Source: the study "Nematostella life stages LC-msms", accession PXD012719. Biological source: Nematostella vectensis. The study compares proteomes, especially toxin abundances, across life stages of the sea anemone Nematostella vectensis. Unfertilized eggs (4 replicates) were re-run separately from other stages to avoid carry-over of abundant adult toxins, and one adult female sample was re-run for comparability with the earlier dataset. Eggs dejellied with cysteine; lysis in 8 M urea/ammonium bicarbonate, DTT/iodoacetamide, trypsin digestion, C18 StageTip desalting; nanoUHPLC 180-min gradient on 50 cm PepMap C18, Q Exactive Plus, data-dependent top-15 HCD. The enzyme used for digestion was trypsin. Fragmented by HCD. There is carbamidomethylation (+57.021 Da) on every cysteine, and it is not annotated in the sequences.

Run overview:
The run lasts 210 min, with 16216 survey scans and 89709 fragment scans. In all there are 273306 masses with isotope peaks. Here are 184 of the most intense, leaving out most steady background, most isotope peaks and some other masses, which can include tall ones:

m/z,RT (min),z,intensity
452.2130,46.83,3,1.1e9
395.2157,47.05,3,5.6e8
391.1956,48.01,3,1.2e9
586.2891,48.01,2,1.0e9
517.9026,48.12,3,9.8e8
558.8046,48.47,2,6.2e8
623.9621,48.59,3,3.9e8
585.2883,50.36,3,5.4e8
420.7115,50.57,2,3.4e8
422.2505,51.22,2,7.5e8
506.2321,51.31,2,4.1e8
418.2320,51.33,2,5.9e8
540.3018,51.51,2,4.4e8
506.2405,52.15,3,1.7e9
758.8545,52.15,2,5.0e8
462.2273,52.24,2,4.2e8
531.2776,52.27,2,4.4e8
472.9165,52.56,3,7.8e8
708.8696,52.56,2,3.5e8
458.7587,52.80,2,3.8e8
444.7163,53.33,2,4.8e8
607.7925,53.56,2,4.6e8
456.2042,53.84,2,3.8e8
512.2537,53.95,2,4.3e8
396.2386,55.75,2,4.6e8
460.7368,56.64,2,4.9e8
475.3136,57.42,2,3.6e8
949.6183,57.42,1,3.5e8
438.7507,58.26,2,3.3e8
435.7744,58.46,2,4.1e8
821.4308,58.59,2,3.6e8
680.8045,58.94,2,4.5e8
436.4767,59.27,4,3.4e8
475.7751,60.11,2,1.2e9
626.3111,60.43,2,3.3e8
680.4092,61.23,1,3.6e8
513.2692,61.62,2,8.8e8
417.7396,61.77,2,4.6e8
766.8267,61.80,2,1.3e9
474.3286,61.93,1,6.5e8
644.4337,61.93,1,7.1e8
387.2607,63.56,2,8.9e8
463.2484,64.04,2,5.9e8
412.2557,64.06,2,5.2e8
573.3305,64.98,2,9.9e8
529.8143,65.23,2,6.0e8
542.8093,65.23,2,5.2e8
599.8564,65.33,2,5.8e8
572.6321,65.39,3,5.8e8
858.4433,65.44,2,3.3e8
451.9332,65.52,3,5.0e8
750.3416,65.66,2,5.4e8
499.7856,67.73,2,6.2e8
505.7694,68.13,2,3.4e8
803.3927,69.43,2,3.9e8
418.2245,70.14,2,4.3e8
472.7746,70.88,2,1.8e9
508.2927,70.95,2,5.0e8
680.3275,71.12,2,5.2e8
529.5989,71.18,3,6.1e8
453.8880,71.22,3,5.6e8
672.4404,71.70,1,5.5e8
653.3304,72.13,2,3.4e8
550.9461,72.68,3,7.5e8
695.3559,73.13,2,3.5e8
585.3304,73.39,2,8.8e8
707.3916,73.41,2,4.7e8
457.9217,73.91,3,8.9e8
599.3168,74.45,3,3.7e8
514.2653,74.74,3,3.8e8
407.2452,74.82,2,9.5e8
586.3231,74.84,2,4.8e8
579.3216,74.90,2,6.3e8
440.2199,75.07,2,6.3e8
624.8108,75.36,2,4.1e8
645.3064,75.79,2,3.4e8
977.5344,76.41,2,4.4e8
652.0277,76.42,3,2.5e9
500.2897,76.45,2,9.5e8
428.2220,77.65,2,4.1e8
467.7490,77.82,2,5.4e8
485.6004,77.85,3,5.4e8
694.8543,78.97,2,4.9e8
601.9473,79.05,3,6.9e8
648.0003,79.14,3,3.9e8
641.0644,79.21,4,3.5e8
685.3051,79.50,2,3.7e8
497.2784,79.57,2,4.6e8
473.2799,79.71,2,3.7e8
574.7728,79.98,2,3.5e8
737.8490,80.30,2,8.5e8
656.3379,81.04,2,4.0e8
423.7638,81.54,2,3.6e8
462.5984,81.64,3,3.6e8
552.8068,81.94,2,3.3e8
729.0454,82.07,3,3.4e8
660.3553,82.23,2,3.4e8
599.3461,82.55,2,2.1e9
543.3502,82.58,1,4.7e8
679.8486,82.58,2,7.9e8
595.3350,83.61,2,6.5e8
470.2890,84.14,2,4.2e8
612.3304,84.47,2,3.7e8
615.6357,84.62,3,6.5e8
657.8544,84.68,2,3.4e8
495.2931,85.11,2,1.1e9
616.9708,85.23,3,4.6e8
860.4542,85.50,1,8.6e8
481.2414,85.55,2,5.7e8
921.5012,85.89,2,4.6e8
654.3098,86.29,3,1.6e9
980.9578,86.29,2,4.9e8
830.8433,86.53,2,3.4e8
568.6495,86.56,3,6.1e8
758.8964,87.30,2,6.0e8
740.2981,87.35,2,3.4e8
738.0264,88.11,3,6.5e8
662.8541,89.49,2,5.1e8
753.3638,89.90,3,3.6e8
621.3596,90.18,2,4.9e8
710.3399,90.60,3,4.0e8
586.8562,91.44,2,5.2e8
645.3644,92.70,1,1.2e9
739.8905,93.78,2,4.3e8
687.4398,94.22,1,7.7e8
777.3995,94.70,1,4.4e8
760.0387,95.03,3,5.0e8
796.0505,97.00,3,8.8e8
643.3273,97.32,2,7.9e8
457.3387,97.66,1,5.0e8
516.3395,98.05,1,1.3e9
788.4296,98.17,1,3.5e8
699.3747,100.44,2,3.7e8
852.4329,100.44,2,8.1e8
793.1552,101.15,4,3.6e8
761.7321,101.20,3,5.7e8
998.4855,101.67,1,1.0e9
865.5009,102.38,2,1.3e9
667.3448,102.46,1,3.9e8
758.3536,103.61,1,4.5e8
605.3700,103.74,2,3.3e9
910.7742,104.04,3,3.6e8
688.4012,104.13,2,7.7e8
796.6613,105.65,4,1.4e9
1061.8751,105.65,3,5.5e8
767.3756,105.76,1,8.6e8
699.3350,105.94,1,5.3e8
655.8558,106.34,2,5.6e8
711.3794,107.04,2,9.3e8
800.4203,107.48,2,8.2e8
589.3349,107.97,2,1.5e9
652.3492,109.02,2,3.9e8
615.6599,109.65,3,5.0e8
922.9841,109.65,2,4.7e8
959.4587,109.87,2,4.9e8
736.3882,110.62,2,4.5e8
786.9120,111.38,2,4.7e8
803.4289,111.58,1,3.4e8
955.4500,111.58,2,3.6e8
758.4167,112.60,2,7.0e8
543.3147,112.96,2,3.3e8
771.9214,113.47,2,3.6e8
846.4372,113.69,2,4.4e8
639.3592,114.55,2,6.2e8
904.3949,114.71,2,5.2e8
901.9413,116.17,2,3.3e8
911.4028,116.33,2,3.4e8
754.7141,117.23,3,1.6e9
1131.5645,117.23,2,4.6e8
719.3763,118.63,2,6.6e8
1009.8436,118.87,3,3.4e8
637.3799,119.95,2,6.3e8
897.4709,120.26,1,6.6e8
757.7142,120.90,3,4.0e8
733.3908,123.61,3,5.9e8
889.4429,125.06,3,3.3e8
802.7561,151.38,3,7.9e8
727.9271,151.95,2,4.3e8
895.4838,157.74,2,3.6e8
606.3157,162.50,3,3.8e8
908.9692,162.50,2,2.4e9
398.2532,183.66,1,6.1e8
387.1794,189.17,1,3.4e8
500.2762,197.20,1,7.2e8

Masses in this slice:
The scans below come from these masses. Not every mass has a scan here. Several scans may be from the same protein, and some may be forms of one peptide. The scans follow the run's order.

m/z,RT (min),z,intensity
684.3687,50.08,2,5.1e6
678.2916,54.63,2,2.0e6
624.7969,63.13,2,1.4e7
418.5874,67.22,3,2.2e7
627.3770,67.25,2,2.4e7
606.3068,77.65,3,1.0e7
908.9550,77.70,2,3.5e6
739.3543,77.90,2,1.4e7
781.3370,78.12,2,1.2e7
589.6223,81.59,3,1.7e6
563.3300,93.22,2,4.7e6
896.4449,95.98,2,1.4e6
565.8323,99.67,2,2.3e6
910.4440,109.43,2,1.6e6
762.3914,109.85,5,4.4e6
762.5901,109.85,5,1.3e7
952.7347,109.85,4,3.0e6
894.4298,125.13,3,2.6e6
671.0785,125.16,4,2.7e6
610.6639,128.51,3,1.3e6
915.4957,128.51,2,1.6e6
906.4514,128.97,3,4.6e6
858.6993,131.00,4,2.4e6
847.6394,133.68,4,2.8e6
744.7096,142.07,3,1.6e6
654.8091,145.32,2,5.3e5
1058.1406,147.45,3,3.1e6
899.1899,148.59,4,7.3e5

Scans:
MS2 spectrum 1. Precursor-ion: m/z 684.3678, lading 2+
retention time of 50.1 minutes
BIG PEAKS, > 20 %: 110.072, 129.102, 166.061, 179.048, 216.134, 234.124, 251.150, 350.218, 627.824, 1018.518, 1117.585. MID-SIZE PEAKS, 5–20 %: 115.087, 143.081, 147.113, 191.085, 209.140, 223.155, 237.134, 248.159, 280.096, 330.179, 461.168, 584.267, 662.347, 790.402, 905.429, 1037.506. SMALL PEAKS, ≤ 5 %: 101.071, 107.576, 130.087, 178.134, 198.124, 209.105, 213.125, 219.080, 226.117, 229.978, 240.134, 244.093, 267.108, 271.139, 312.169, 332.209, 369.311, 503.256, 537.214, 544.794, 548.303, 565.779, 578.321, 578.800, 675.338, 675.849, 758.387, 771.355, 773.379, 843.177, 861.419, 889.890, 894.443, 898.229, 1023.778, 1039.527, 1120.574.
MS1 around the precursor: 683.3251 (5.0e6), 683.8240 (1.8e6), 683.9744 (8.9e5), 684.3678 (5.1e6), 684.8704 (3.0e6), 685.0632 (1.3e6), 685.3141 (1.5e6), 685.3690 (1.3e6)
Best hit: not identified

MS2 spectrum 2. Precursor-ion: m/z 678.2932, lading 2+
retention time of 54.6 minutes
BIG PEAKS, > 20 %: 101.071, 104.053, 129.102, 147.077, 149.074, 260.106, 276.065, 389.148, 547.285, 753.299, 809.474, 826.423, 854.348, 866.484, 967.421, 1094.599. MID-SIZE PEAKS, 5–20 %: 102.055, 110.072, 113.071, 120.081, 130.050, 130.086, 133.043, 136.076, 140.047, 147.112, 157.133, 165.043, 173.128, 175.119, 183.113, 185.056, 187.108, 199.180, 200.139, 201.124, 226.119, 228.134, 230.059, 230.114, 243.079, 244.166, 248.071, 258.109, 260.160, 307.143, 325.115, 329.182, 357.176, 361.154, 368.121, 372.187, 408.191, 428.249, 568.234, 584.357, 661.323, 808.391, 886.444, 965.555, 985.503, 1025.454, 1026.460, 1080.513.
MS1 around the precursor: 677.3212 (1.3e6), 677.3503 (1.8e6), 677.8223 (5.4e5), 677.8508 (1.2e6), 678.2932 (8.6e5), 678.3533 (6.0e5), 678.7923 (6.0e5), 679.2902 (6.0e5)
Best hit: no reliable match

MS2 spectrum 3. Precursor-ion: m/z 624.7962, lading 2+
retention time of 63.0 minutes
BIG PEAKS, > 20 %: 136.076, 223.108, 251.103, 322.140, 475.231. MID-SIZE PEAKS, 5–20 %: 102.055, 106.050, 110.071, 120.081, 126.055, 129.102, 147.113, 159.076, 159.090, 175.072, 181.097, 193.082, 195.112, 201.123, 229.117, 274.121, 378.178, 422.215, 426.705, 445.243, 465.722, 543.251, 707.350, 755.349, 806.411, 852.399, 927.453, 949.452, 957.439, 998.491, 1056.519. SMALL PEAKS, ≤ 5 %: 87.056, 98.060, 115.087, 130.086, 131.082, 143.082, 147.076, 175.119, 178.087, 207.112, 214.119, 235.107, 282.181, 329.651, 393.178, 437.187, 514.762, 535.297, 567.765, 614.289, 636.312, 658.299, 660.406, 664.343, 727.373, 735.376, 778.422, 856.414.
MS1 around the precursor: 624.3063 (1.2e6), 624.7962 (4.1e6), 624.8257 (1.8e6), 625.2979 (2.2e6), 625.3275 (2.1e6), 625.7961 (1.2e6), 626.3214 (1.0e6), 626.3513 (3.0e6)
Best hit: SYAAEIAHNVSS, secure, 99%
From: 60S ribosomal protein L32 (NEMVEDRAFT_v1g240738, A7RU93)
Assignments: a2 = 223.108, imm Y = 136.076, b2 = 251.103, b3 = 322.140, y2 = 193.082, imm H = 110.071, y2-H2O = 175.072, b9 = 957.439, y10 = 998.491, y1 = 106.050, y9 = 927.453, y5 = 543.251, imm E = 102.055, int AHNV = 422.215, b10 = 1056.519, imm N = 87.056, int YA-CO = 207.112, int AA = 143.082, y6 = 614.289, int AA-CO = 115.087, int YA = 235.107, y7 = 727.373, b4 = 393.178, y8 = 856.414, int NV = 214.119

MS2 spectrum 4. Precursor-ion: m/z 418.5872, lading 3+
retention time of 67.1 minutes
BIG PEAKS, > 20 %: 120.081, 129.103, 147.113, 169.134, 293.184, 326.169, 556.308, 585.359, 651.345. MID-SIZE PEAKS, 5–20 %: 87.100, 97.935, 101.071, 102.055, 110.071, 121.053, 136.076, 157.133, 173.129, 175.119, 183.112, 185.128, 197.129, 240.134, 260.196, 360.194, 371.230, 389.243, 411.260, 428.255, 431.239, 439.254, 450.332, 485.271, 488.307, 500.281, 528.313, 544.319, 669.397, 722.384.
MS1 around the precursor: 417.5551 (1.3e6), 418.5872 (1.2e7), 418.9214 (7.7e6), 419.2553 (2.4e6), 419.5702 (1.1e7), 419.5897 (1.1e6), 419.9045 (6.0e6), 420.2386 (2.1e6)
Best hit: KAEVAGLPVELK, secure, 98%
From: RRM domain-containing protein (NEMVEDRAFT_v1g101837, A7S2H6)
Assignments: y5 = 585.359, y5^2+ = 293.184, b6 = 556.308, y1-H2O = 129.103, int PVE = 326.169, y1 = 147.113, int PV-CO = 169.134, y4 = 488.307, int PV = 197.129, y2 = 260.196, imm E = 102.055, int LPVE = 439.254, b2-NH3 = 183.112, y3-H2O = 371.230, a6 = 528.313, b7 = 669.397, y3 = 389.243

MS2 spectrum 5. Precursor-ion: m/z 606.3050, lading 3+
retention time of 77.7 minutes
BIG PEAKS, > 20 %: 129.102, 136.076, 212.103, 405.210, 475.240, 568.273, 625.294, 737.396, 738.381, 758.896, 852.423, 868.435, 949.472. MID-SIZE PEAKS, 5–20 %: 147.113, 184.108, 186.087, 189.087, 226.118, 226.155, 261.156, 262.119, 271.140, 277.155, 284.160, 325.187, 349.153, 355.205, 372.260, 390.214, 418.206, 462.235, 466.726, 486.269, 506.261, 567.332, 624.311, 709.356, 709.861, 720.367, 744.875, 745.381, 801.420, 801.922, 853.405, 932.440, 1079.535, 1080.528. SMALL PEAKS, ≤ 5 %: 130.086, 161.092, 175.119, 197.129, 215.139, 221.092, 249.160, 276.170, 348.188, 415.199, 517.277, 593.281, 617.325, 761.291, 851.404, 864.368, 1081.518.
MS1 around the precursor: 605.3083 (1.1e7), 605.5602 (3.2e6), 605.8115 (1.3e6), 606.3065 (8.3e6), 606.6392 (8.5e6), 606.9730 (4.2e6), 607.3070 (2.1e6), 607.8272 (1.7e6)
Best hit: FKGQYLMPNIGYGSNK, secure, 99%
From: 60S ribosomal protein L32 (NEMVEDRAFT_v1g240738, A7RU93)
Assignments: y6 = 625.294, int PN = 212.103, y9 = 949.472, y1-H2O = 129.102, y9^2+ = 475.240, y7 = 738.381, imm Y = 136.076, b7 = 868.435, y4 = 405.210, b6 = 737.396, y8 = 852.423, y5 = 568.273, y9-NH3 = 932.440, y8-NH3^2+ = 418.206, int GQY = 349.153, b5 = 624.311, y9-NH3^2+ = 466.726, y2 = 261.156, int PNI = 325.187, b9 = 1079.535, int PN-CO = 184.108, y1 = 147.113, int GQ = 186.087, b6-NH3 = 720.367, int GQYL = 462.235, int YL = 277.155, b2 = 276.170, int GY = 221.092, int YL-CO = 249.160, y3 = 348.188, y1-NH3 = 130.086, b7-NH3 = 851.404

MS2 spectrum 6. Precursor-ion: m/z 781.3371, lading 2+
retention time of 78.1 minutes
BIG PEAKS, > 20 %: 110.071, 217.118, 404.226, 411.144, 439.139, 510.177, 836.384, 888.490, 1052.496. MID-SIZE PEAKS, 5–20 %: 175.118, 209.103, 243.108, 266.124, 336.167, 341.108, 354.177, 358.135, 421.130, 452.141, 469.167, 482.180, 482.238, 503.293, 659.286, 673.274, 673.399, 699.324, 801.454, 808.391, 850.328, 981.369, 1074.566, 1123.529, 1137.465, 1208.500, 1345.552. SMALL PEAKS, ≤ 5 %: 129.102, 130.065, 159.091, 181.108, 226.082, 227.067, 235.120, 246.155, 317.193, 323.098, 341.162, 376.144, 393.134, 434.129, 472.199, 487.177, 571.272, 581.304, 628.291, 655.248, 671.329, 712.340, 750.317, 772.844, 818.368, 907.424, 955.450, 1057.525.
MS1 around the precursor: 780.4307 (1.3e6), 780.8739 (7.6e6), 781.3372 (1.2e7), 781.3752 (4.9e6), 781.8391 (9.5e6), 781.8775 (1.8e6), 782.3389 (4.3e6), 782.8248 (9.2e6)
Best hit: not identified

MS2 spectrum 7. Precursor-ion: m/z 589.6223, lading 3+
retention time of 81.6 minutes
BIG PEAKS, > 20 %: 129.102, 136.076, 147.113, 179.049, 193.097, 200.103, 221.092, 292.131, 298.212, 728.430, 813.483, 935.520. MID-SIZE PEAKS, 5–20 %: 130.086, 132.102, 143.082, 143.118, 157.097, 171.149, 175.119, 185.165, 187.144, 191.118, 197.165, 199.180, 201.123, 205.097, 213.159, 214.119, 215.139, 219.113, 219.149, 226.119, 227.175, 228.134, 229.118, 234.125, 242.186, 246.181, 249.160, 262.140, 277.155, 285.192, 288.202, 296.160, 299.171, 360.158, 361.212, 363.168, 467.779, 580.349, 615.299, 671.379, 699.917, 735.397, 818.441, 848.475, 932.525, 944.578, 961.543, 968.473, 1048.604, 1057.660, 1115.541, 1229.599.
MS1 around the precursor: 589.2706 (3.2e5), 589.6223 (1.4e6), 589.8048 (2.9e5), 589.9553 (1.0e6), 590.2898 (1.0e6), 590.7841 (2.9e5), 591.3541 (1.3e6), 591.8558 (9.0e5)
Best hit: GYAFVNFNNEHIVDK, secure, 99%
From: RRM domain-containing protein (NEMVEDRAFT_v1g101837, A7S2H6)
Assignments: y1-H2O = 129.102, a2 = 193.097, imm Y = 136.076, b2 = 221.092, b3 = 292.131, y1 = 147.113, y1-NH3 = 130.086, y2 = 262.140, y10^2+ = 615.299, y8 = 968.473, y3 = 361.212, y10 = 1229.599, y9 = 1115.541

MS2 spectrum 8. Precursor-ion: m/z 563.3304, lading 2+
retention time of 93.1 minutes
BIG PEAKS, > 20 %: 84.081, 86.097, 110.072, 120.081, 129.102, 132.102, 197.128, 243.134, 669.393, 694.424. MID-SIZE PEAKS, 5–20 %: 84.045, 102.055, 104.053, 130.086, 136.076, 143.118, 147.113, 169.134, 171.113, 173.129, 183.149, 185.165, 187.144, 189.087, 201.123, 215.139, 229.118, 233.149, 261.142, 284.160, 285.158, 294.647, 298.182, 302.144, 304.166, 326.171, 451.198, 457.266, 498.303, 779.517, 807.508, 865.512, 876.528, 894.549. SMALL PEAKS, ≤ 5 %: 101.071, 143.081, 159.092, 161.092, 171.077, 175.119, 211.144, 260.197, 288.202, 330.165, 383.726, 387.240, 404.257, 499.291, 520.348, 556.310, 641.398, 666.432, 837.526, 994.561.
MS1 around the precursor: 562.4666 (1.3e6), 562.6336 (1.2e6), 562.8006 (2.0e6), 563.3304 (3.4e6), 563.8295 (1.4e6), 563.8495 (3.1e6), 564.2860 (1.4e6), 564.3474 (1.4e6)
Compared with scan 4, this peptide measures about 128.09 Da lighter. Recurring here: that scan's b6 and b7. Moved by the same mass: scan 4's y2 to 132.102 (y1 here), y3 to 261.142 (y2 here), y5 to 457.266 (y4 here).
Best hit: KAEVAGLPVEL, secure, 99%
From: RRM domain-containing protein (NEMVEDRAFT_v1g101837, A7S2H6)
Assignments: imm L/I = 86.097, y2-H2O = 243.134, b7 = 669.393, y1 = 132.102, imm K-NH3 = 84.081, imm E = 102.055, int PVE = 326.171, b9 = 865.512, imm E-H2O = 84.045, y4 = 457.266, y2 = 261.142, b10 = 994.561, b8^2+ = 383.726, b6 = 556.310, a7 = 641.398, b5 = 499.291

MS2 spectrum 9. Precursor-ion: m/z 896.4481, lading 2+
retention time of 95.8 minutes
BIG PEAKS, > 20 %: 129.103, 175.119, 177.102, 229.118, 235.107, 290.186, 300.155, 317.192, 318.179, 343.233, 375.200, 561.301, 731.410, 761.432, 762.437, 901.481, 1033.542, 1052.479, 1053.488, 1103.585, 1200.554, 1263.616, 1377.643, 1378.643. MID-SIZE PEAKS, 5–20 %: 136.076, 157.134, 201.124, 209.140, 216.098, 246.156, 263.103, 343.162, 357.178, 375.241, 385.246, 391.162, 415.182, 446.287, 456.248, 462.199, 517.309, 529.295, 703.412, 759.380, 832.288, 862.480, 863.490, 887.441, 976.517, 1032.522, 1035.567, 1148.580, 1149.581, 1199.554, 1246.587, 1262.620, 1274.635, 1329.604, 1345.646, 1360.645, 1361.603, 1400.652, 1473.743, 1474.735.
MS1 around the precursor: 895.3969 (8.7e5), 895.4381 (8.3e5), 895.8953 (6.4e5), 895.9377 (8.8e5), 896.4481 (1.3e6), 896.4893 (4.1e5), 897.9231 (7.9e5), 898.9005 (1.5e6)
Best hit: IDAIDNDGNTPFSLAAR picked at isotope +2, secure, 98%
From: Uncharacterized protein (NEMVEDRAFT_v1g221185, A7T238)
Assignments: b3 = 300.155, b2 = 229.118, y7 iso1 = 762.437, y7 = 761.432, y13 iso1 = 1378.643, y10 = 1033.542, y3 = 317.192, y12 iso1 = 1263.616, y1 = 175.119, y13 = 1377.643, y8 iso1 = 863.490, y2 = 246.156, y5 = 517.309, a2 = 201.124, y8 = 862.480, y12 = 1262.620, y11 iso1 = 1149.581, y11 = 1148.580, y9 = 976.517, int IDN = 343.162, int DAID = 415.182

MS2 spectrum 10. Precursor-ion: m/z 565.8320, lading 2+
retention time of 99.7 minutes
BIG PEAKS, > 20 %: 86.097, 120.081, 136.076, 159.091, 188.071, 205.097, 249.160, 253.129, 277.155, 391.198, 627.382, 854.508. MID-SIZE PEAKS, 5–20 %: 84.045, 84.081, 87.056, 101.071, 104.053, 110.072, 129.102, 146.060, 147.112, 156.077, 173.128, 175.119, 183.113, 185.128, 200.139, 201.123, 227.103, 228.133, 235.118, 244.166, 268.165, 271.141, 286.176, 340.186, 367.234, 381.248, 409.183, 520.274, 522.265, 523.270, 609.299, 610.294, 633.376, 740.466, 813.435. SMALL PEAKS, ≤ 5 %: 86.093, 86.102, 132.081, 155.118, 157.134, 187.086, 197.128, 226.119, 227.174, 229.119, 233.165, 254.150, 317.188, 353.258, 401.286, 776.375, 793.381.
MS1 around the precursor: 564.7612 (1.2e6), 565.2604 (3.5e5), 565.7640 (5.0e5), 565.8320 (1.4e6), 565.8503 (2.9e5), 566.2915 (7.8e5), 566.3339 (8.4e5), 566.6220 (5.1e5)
Best hit: no confident match

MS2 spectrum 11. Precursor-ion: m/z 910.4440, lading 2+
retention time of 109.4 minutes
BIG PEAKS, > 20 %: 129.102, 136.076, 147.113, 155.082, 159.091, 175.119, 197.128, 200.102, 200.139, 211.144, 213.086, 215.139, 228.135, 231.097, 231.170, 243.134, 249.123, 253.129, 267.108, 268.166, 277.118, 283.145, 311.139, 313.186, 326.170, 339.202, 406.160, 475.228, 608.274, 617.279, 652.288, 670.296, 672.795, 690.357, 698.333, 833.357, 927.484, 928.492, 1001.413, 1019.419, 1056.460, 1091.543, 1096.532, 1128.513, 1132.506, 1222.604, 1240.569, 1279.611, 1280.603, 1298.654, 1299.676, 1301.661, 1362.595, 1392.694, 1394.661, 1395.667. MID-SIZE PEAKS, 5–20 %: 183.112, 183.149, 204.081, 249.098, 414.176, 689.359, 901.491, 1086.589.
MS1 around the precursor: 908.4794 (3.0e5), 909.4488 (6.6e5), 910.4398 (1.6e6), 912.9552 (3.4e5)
Best hit: EHFQQYGEITELNLV, secure, 99%
From: RRM domain-containing protein (NEMVEDRAFT_v1g101837, A7S2H6)
Assignments: imm Y = 136.076, b9 = 1132.506, b8 = 1019.419, b11 = 1362.595, b10-H2O^2+ = 608.274, b2 = 267.108, b6 = 833.357, b10^2+ = 617.279, b5 = 670.296, b5-H2O = 652.288, y2 = 231.170, b11-H2O^2+ = 672.795, b8-H2O = 1001.413, b2-H2O = 249.098, b3 = 414.176

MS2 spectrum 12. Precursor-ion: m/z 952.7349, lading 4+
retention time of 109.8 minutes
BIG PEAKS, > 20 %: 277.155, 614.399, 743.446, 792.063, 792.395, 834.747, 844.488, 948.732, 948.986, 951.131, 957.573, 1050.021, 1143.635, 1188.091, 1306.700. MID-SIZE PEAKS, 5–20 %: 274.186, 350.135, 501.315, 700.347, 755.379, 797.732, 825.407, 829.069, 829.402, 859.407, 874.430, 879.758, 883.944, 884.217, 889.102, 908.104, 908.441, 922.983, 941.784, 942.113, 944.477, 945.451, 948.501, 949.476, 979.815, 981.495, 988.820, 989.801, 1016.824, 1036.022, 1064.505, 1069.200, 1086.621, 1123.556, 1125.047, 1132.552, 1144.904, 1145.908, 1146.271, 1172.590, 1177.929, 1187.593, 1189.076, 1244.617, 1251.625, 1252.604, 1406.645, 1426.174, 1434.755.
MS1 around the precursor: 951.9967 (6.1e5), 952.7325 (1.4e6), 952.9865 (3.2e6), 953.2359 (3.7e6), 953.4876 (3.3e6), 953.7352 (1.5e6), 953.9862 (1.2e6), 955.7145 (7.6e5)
Best hit: LYVGGLKEETTEENIREHFQQYGEITELNLVR, secure, 99%
From: RRM domain-containing protein (NEMVEDRAFT_v1g101837, A7S2H6)
Assignments: y7 = 844.488, y10 = 1143.635, y8 = 957.573, b20^3+ iso1 = 792.395, b2 = 277.155, b21^3+ = 834.747, y11 = 1306.700, b24^3+ = 951.131, y6 = 743.446, y5 = 614.399, b20^2+ iso1 = 1188.091, b18^2+ = 1050.021, b20^3+ = 792.063, b23^3+ iso1 = 908.441, y9 = 1086.621, b19^2+ = 1123.556, y4 = 501.315, b25^3+ = 988.820, y30^3+ = 1177.929, b22^3+ = 889.102, y29^3+ = 1144.904, b20^2+ = 1187.593, b21^2+ = 1251.625, y12 = 1434.755, b23^3+ = 908.104, b18^3+ = 700.347, b17^2+ = 981.495, y26^3+ = 1069.200, b24^2+ = 1426.174, int YGE = 350.135, y2 = 274.186, y20^2+ = 1244.617

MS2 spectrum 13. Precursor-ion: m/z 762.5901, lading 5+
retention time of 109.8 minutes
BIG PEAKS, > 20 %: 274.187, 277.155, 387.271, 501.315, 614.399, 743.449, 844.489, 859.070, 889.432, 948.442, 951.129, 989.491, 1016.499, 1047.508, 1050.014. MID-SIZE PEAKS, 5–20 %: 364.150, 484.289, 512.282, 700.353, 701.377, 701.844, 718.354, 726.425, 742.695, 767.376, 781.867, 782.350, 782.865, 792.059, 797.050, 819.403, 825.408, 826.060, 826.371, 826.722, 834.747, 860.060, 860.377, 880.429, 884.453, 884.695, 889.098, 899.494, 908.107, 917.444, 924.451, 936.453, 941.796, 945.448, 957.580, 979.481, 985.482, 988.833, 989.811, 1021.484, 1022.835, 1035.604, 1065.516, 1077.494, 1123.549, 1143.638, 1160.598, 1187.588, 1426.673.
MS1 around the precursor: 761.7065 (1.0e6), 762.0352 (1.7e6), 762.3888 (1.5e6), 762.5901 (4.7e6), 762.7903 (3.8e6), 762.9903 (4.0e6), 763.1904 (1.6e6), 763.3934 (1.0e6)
Best hit: LYVGGLKEETTEENIREHFQQYGEITELNLVR picked at isotope +1, favoured, 80%; else LYVGGLKEETTEENIREHFQQ(deam)YGEITELNLVR, outside chance, 10%
A deamidated peptide is hard to tell from a heavier isotope of the unmodified one.
From: RRM domain-containing protein (NEMVEDRAFT_v1g101837, A7S2H6)
Assignments, assuming the first: y4 = 501.315, b24^3+ = 951.129, y5 = 614.399, y7 = 844.489, y6 = 743.449, b2 = 277.155, y3 = 387.271, y2 = 274.187, b22^3+ iso1 = 889.432, b18^2+ = 1050.014, b23^3+ = 908.107, y10 = 1143.638, b21^3+ = 834.747, y8 = 957.580, b20^2+ = 1187.588, y16-H2O^2+ = 979.481, b19^2+ = 1123.549, b27^3+ = 1065.516, y4-NH3 = 484.289, b22^3+ = 889.098, b20^3+ = 792.059, b18^3+ = 700.353

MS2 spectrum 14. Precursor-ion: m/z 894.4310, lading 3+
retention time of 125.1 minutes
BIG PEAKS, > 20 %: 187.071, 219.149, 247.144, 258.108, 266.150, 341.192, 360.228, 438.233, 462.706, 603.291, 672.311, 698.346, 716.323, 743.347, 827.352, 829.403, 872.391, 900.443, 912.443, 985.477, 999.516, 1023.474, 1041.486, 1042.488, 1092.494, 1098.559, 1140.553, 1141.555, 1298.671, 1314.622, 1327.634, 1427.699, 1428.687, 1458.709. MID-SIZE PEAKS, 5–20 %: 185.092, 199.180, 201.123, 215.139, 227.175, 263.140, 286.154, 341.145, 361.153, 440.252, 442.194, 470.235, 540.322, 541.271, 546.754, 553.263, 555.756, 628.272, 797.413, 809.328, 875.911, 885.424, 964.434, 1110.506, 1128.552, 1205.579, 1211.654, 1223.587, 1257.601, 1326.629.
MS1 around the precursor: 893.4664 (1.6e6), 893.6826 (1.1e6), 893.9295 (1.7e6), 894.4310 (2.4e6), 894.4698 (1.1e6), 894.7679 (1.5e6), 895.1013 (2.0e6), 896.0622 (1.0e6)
Best hit: HTDASLSDPVSICSLLLEAMAEHGK, probable, 90%
From: Uncharacterized protein (NEMVEDRAFT_v1g221185, A7T238)
Assignments: b8 = 827.352, y9 = 985.477, y8 = 872.391, y10 = 1098.559, b10 = 1023.474, y7 = 743.347, b12-H2O^2+ = 603.291, b11-H2O = 1092.494, y6 = 672.311, y12 = 1298.671, b9^2+ = 462.706, y13 = 1458.709, y3 = 341.192, b11 = 1110.506, b12 = 1223.587, b12-H2O = 1205.579, b11-H2O^2+ = 546.754, y11 = 1211.654, y4 = 470.235, int SIC = 361.153, y5 = 541.271, b11^2+ = 555.756

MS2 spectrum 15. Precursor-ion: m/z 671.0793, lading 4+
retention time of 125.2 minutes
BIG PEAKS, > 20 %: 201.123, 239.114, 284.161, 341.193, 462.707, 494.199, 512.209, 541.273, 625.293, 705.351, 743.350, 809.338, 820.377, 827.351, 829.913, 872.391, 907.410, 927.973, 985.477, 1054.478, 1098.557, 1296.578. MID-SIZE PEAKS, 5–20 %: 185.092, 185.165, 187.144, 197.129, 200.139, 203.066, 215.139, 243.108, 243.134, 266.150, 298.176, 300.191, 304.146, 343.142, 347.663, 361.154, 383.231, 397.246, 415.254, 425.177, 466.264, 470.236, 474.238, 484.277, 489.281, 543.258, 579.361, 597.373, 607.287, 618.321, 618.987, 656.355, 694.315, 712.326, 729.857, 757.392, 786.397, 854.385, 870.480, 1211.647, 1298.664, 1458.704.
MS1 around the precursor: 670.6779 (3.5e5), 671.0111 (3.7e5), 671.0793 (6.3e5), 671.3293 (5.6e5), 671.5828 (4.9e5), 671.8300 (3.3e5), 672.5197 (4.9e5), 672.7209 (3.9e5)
The same neutral mass as scan 14, in a different charge state and at about the same time. Recurring here: scan 14's y5, y7, y8, y9, y10, y11, y12 and y13.
Best hit: HTDASLSDPVSICSLLLEAMAEHGK, secure, 99%
From: Uncharacterized protein (NEMVEDRAFT_v1g221185, A7T238)
Assignments: b8 = 827.351, int SL = 201.123, y9 = 985.477, b5 = 512.209, y8 = 872.391, b5-H2O = 494.199, y7 = 743.350, y10 = 1098.557, y15^2+ = 829.913, b6 = 625.293, b8-H2O = 809.338, y3 = 341.193, y17^2+ = 927.973, b9^2+ = 462.707, int PVS = 284.161, y5 = 541.273, b2 = 239.114, int SIC = 361.154, b6-H2O = 607.287, b7-H2O = 694.315, y13 = 1458.704, y12 = 1298.664, int PV = 197.129, b4 = 425.177, int LE-CO = 215.139, y13^2+ = 729.857, y17^3+ = 618.987, int VSI = 300.191, int SIC-H2O = 343.142, int LE = 243.134, int PVS-H2O = 266.150, int SD = 203.066, int PVSI = 397.246, y8-H2O = 854.385, b7 = 712.326, y4 = 470.236, y14^2+ = 786.397, b7-H2O^2+ = 347.663, int ICSL = 474.238, y11 = 1211.647, b6-H2O^2+ = 304.146

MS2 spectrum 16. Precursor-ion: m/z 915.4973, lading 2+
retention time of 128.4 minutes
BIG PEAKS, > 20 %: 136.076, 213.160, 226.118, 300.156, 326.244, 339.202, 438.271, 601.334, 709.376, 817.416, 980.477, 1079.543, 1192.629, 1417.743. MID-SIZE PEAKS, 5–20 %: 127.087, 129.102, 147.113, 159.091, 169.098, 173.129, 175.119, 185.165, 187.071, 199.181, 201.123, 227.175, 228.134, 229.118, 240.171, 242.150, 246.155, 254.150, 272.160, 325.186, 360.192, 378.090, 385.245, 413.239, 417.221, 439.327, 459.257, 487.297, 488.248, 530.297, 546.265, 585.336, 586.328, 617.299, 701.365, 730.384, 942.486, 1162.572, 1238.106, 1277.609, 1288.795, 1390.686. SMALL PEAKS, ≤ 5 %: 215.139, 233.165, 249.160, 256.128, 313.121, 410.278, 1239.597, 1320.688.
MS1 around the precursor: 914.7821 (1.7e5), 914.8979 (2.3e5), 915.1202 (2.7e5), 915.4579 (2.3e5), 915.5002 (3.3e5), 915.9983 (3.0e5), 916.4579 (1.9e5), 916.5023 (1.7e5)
Best hit: ADILPQLVYSLAEQNR, probable, 90%
From: Sperm-associated antigen 6 (NEMVEDRAFT_v1g184716, A7S260)
Assignments: y12 = 1417.743, b3 = 300.156, y8 = 980.477, int PQ = 226.118, y9 = 1079.543, int LPQ = 339.202, y12^2+ = 709.376, y7 = 817.416, y10 = 1192.629, imm Y = 136.076, int LV = 213.160, int PQLV = 438.271, int PQLVY = 601.334, y5 = 617.299, a3 = 272.160, int IL = 227.175, y1 = 175.119, y3 = 417.221, int SL = 201.123, int LV-CO = 185.165, y4 = 546.265, y6 = 730.384, int DI = 229.118, int IL-CO = 199.181, int QL = 242.150, a4 = 385.245, b4 = 413.239, b2 = 187.071, int SL-CO = 173.129, y11 = 1320.688

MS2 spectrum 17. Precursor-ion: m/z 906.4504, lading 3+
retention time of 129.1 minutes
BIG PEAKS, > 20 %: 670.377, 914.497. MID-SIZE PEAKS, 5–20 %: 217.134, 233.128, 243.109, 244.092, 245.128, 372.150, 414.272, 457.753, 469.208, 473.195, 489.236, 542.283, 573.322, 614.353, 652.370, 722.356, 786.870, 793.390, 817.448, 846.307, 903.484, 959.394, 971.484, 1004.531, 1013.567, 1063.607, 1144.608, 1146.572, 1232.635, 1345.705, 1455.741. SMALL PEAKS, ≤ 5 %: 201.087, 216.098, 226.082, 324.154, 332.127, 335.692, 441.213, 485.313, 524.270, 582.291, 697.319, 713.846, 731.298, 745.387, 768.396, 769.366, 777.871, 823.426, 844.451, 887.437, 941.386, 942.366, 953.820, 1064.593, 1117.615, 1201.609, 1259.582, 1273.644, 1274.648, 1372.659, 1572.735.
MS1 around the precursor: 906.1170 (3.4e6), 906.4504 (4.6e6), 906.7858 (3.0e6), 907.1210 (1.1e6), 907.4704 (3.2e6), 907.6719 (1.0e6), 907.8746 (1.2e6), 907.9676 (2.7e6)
Best hit: NEQTEEDIKTALAEMVPFPPESIK picked at isotope +1, secure, 99%
From: RRM domain-containing protein (NEMVEDRAFT_v1g101837, A7S2H6)
Assignments: y8 = 914.497, y6 = 670.377, int PF-CO = 217.134, int PF = 245.128, y9 = 1013.567, y8^2+ = 457.753, b3 = 372.150, b2 = 244.092, b8 = 959.394, y7 = 817.448, y6-H2O = 652.370, b14^2+ = 786.870, y5 = 573.322, y10 = 1144.608, b4 = 473.195, b13^2+ = 722.356, int IKTA = 414.272, b7 = 846.307, b14-H2O^2+ = 777.871, int PPE = 324.154, int AEM = 332.127, int PPESI = 524.270, b14 = 1572.735, y6^2+ = 335.692, a2 = 216.098, b8-NH3 = 942.366, y11 iso1 = 1274.648, b12 = 1372.659, b11 = 1259.582, b8-H2O = 941.386, b2-H2O = 226.082, b13-NH3^2+ = 713.846, y11 = 1273.644, b6 = 731.298, int AE = 201.087

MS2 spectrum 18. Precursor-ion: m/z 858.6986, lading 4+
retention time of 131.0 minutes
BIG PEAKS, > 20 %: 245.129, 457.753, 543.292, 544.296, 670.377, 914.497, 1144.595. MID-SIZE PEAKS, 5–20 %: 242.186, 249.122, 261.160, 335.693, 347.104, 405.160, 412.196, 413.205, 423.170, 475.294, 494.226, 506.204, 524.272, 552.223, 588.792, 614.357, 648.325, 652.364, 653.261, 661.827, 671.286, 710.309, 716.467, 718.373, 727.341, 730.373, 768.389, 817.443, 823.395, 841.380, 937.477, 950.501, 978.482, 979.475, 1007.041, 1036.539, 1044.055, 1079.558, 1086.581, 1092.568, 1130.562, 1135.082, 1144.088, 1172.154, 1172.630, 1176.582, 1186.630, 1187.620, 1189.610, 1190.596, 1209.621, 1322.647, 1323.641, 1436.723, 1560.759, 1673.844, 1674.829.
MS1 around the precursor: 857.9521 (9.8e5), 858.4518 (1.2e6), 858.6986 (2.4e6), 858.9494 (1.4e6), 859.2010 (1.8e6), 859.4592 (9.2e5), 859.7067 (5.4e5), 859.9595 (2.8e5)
Best hit: LFVGGLKNEQTEEDIKTALAEMVPFPPESIK picked at isotope +1, probable, 90%
From: RRM domain-containing protein (NEMVEDRAFT_v1g101837, A7S2H6)
Assignments: y8 = 914.497, y6 = 670.377, y8^2+ = 457.753, y10 = 1144.595, int PF = 245.129, b21^2+ = 1144.088, b2 = 261.160, b15 = 1673.844, y7 = 817.443, y6^2+ = 335.693, b10 = 1086.581, y2-H2O = 242.186, b22^2+ = 1209.621, b11 = 1187.620, b19^2+ = 1044.055, y6-H2O = 652.364, int PPESI = 524.272, b14 = 1560.759, b20^2+ = 1079.558, b21-H2O^2+ = 1135.082

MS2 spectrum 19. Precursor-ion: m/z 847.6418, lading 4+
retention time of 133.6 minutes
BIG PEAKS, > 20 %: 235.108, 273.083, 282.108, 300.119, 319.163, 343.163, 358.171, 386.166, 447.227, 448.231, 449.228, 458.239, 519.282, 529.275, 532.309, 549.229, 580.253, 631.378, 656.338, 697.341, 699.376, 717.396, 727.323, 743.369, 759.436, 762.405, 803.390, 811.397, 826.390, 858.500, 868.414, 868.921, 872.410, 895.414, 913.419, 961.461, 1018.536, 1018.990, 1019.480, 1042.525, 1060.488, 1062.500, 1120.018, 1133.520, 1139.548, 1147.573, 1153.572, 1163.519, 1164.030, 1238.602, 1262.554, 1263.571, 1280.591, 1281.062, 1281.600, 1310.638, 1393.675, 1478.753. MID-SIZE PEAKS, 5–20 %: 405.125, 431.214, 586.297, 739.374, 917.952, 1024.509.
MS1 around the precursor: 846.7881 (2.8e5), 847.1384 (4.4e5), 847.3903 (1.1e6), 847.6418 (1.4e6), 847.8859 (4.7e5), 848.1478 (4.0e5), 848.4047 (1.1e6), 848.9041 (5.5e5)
Best hit: SKGFCFVSFSDSDSVDNILFNFESHSLDGK picked at isotope +2, secure, 99%
From: RRM domain-containing protein (NEMVEDRAFT_v1g101837, A7S2H6)
Assignments: b7 = 826.390, y11 iso1 = 1281.600, y11 = 1280.591, y15^2+ iso1 = 868.921, y12 = 1393.675, y9 = 1019.480, b6 = 727.323, y10 = 1133.520, b8 = 913.419, y15^2+ = 868.414, y19^2+ = 1062.500, y21^2+ iso1 = 1164.030, y7 = 743.369, b8-H2O = 895.414, int SF = 235.108, y5 = 519.282, y17^2+ = 961.461, y8 = 872.410, y12^2+ = 697.341, int DNI = 343.163, y21^2+ = 1163.519, b5 = 580.253, y20^2+ = 1120.018, y18^2+ = 1018.990, y3 = 319.163, b9 = 1060.488, y11-NH3 = 1263.571, b11 = 1262.554, y6 = 656.338, y16^2+ = 917.952, int SDSD = 405.125

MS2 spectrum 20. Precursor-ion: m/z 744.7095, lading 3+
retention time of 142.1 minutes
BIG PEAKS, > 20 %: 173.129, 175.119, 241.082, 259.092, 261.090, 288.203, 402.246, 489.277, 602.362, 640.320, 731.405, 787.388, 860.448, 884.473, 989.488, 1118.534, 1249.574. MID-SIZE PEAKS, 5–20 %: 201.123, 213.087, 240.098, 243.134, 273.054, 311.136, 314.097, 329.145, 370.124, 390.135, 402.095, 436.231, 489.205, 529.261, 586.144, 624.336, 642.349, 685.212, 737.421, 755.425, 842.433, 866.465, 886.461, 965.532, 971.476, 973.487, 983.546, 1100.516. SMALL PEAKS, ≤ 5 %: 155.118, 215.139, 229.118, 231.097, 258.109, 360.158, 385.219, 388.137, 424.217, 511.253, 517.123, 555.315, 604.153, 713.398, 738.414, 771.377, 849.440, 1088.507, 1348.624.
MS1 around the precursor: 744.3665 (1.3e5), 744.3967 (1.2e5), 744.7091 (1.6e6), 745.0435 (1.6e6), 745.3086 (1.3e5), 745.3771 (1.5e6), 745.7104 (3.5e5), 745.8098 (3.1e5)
Best hit: TVEQALLEVMEEEELSNLR, secure, 99%
From: Radial spoke head protein 3 homolog (NEMVEDRAFT_v1g24516, A7S5C1)
Assignments: y4 = 489.277, y5 = 602.362, y7 = 860.448, y6 = 731.405, a2 = 173.129, y8 = 989.488, y9 = 1118.534, b8 = 884.473, y3 = 402.246, y10 = 1249.574, y1 = 175.119, int EE = 259.092, int ME = 261.090, int EE-H2O = 241.082, y2 = 288.203, b6 = 642.349, b2 = 201.123, b6-H2O = 624.336, b8-H2O = 866.465, b9 = 983.546, b7 = 755.425, b9-H2O = 965.532, b5 = 529.261, y7-H2O = 842.433, int EQ-H2O = 240.098, int LE = 243.134, int EEE-H2O = 370.124, y9-H2O = 1100.516, b7-H2O = 737.421, int EQA = 329.145, int MEE = 390.135, int EQA-H2O = 311.136, int EVME = 489.205, y8-H2O = 971.476, int EEE = 388.137, int EVM = 360.158, int VE = 229.118, int EQ = 258.109, int LE-CO = 215.139, int EE-CO = 231.097, b5-H2O = 511.253, y6-H2O = 713.398, y3-NH3 = 385.219

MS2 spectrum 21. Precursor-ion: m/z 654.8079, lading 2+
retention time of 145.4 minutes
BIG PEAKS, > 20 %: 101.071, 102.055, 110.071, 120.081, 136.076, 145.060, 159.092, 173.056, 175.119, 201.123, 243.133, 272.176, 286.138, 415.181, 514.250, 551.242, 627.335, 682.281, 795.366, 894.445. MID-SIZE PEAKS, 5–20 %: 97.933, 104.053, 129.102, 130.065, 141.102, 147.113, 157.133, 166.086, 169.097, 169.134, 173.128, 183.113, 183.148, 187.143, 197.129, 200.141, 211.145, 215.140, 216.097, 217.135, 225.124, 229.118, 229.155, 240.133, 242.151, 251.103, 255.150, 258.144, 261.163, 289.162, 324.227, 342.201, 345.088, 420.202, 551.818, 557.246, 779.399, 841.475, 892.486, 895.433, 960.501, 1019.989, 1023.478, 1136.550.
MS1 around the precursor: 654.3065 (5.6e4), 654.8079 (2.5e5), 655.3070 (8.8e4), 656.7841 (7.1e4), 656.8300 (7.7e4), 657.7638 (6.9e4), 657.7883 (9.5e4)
Best hit: (carb)-ELEVLMMMNR, probable, 90%
From: 60S ribosomal protein L32 (NEMVEDRAFT_v1g240738, A7RU93)
Assignments: b1 = 173.056, y6 = 795.366, b3 = 415.181, y5 = 682.281, b2 = 286.138, int LE = 243.133, imm E = 102.055, y4 = 551.242, b4 = 514.250, b5 = 627.335, y1 = 175.119, a1 = 145.060, int EV-CO = 201.123, y8 = 1023.478, int EV = 229.118, y3 = 420.202, imm M = 104.053, y2 = 289.162, a2 = 258.144, int LEV = 342.201, int LE-H2O = 225.124, int LE-CO = 215.140

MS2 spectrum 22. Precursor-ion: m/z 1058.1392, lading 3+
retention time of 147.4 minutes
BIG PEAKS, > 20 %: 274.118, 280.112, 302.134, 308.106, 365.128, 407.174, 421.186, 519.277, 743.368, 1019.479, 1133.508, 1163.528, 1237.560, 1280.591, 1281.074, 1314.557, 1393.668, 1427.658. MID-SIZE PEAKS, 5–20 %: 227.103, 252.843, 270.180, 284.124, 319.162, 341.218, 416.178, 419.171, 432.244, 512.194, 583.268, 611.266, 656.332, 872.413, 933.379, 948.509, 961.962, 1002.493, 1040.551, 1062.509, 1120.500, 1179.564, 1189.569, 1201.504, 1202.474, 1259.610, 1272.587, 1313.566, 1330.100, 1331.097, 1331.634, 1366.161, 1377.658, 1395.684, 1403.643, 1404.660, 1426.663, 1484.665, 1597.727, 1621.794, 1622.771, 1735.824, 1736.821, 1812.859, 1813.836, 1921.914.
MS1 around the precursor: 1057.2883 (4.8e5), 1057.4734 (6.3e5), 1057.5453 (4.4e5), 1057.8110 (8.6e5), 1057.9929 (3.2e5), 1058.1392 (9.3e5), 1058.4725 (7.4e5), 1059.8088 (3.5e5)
Best hit: GFCFVSFSDSDSVDN(deam)ILFNFESHSLDGK picked at isotope +1, favoured, 75%; else GFCFVSFSDSDSVDNILFNFESHSLDGK picked at isotope +2, outside chance, 10%
A deamidated peptide is hard to tell from a heavier isotope of the unmodified one.
From: RRM domain-containing protein (NEMVEDRAFT_v1g101837, A7S2H6)
Assignments, assuming the first: y3-NH3 = 302.134, b3 = 365.128, y11 = 1280.591, y23^2+ = 1281.074, y12 = 1393.668, y10 = 1133.508, int FC = 308.106, int FC-CO = 280.112, y9 = 1019.479, y7 = 743.368, int CFV = 407.174, y22^2+ = 1237.560, y5 = 519.277, y6 = 656.332, b4 = 512.194, y14 = 1621.794, y15 = 1736.821, y3 = 319.162, b5 = 611.266, y17^2+ = 961.962, y20^2+ = 1120.500, a5 = 583.268, y4 = 432.244, y8 = 872.413

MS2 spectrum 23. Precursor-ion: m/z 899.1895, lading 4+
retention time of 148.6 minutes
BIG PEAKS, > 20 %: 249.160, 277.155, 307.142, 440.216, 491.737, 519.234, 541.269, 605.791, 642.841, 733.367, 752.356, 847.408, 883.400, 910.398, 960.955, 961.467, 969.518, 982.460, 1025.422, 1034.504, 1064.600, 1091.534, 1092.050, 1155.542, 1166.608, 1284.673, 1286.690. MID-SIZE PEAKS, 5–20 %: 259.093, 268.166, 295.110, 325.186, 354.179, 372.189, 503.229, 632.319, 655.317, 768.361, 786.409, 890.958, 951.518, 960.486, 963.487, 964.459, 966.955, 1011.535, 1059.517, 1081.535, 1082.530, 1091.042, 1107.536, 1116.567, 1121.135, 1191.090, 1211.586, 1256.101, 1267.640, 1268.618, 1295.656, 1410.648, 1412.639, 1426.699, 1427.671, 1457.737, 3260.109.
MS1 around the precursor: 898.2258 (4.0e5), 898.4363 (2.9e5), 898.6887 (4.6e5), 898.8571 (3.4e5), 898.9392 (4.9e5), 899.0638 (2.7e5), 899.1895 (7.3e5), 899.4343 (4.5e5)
Best hit: HSVDLAEMVVEAEIFPAVLNCLKDPDEYVCK picked at isotope +3, probable, 90%
From: Sperm-associated antigen 6 (NEMVEDRAFT_v1g184716, A7S260)
Assignments: b8 = 883.400, b7 = 752.356, y16^2+ = 960.955, y17^2+ = 1034.504, b9 = 982.460, b9^2+ = 491.737, y7 = 910.398, y18^2+ iso1 = 1091.534, b10^2+ = 541.269, y2 = 307.142, y19^2+ = 1155.542, b11^2+ = 605.791, y8 = 1025.422, b18-H2O^2+ = 960.486, y18-NH3^2+ = 1082.530, b10 = 1081.535, y18^2+ = 1091.042, y20^2+ = 1191.090, b9-H2O = 964.459, b13 = 1410.648, int PAV = 268.166

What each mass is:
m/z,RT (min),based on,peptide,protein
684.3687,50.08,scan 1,unlabelled,-
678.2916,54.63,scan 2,unlabelled,-
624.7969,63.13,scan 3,SYAAEIAHNVSS,60S ribosomal protein L32 (A7RU93)
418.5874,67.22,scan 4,KAEVAGLPVELK,RRM domain-containing protein (A7S2H6)
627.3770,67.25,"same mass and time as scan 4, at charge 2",KAEVAGLPVELK,RRM domain-containing protein (A7S2H6)
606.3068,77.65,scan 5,FKGQYLMPNIGYGSNK,60S ribosomal protein L32 (A7RU93)
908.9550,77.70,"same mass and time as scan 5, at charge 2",FKGQYLMPNIGYGSNK,60S ribosomal protein L32 (A7RU93)
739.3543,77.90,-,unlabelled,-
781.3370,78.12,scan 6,unlabelled,-
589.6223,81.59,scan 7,GYAFVNFNNEHIVDK,RRM domain-containing protein (A7S2H6)
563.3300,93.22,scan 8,KAEVAGLPVEL,RRM domain-containing protein (A7S2H6)
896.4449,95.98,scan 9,IDAIDNDGNTPFSLAAR picked at isotope +2,Uncharacterized protein (A7T238)
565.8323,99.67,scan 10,unlabelled,-
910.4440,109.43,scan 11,EHFQQYGEITELNLV,RRM domain-containing protein (A7S2H6)
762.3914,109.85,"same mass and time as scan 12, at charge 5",LYVGGLKEETTEENIREHFQQYGEITELNLVR,RRM domain-containing protein (A7S2H6)
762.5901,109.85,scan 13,LYVGGLKEETTEENIREHFQQYGEITELNLVR picked at isotope +1 (uncertain),RRM domain-containing protein (A7S2H6)
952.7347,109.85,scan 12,LYVGGLKEETTEENIREHFQQYGEITELNLVR,RRM domain-containing protein (A7S2H6)
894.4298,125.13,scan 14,HTDASLSDPVSICSLLLEAMAEHGK,Uncharacterized protein (A7T238)
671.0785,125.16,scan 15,HTDASLSDPVSICSLLLEAMAEHGK,Uncharacterized protein (A7T238)
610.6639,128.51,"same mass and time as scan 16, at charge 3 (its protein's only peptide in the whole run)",ADILPQLVYSLAEQNR,Sperm-associated antigen 6 (A7S260) (rests on one peptide)
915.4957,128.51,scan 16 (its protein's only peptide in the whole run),ADILPQLVYSLAEQNR,Sperm-associated antigen 6 (A7S260) (rests on one peptide)
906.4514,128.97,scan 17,NEQTEEDIKTALAEMVPFPPESIK picked at isotope +1,RRM domain-containing protein (A7S2H6)
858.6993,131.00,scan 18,LFVGGLKNEQTEEDIKTALAEMVPFPPESIK picked at isotope +1,RRM domain-containing protein (A7S2H6)
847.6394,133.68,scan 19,SKGFCFVSFSDSDSVDNILFNFESHSLDGK picked at isotope +2,RRM domain-containing protein (A7S2H6)
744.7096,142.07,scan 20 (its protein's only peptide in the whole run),TVEQALLEVMEEEELSNLR,Radial spoke head protein 3 homolog (A7S5C1) (rests on one peptide)
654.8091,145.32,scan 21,(carb)-ELEVLMMMNR,60S ribosomal protein L32 (A7RU93)
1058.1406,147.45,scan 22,GFCFVSFSDSDSVDN(deam)ILFNFESHSLDGK picked at isotope +1 (uncertain),RRM domain-containing protein (A7S2H6)
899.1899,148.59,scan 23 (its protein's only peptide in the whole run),HSVDLAEMVVEAEIFPAVLNCLKDPDEYVCK picked at isotope +3,Sperm-associated antigen 6 (A7S260) (rests on one peptide)

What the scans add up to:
- Scans 3, 5 and 21: 3 peptides of 60S ribosomal protein L32 (NEMVEDRAFT_v1g240738, A7RU93). These scans cover residues 47-62 and 82-103 of its 133 residues.
- Scans 4, 7, 8, 11, 12, 13, 17, 18, 19 and 22: 9 peptides of RRM domain-containing protein (NEMVEDRAFT_v1g101837, A7S2H6). These scans cover residues 12-43, 49-78, 102-132, 144-158 and 164-175 of its 177 residues.
- Scans 9, 14 and 15: 2 peptides of Uncharacterized protein (NEMVEDRAFT_v1g221185, A7T238). These scans cover residues 198-222 and 261-277 of its 791 residues.
- Scans 16 and 23: 2 peptides of Sperm-associated antigen 6 (NEMVEDRAFT_v1g184716, A7S260). These scans cover residues 82-97 and 239-269 of its 508 residues.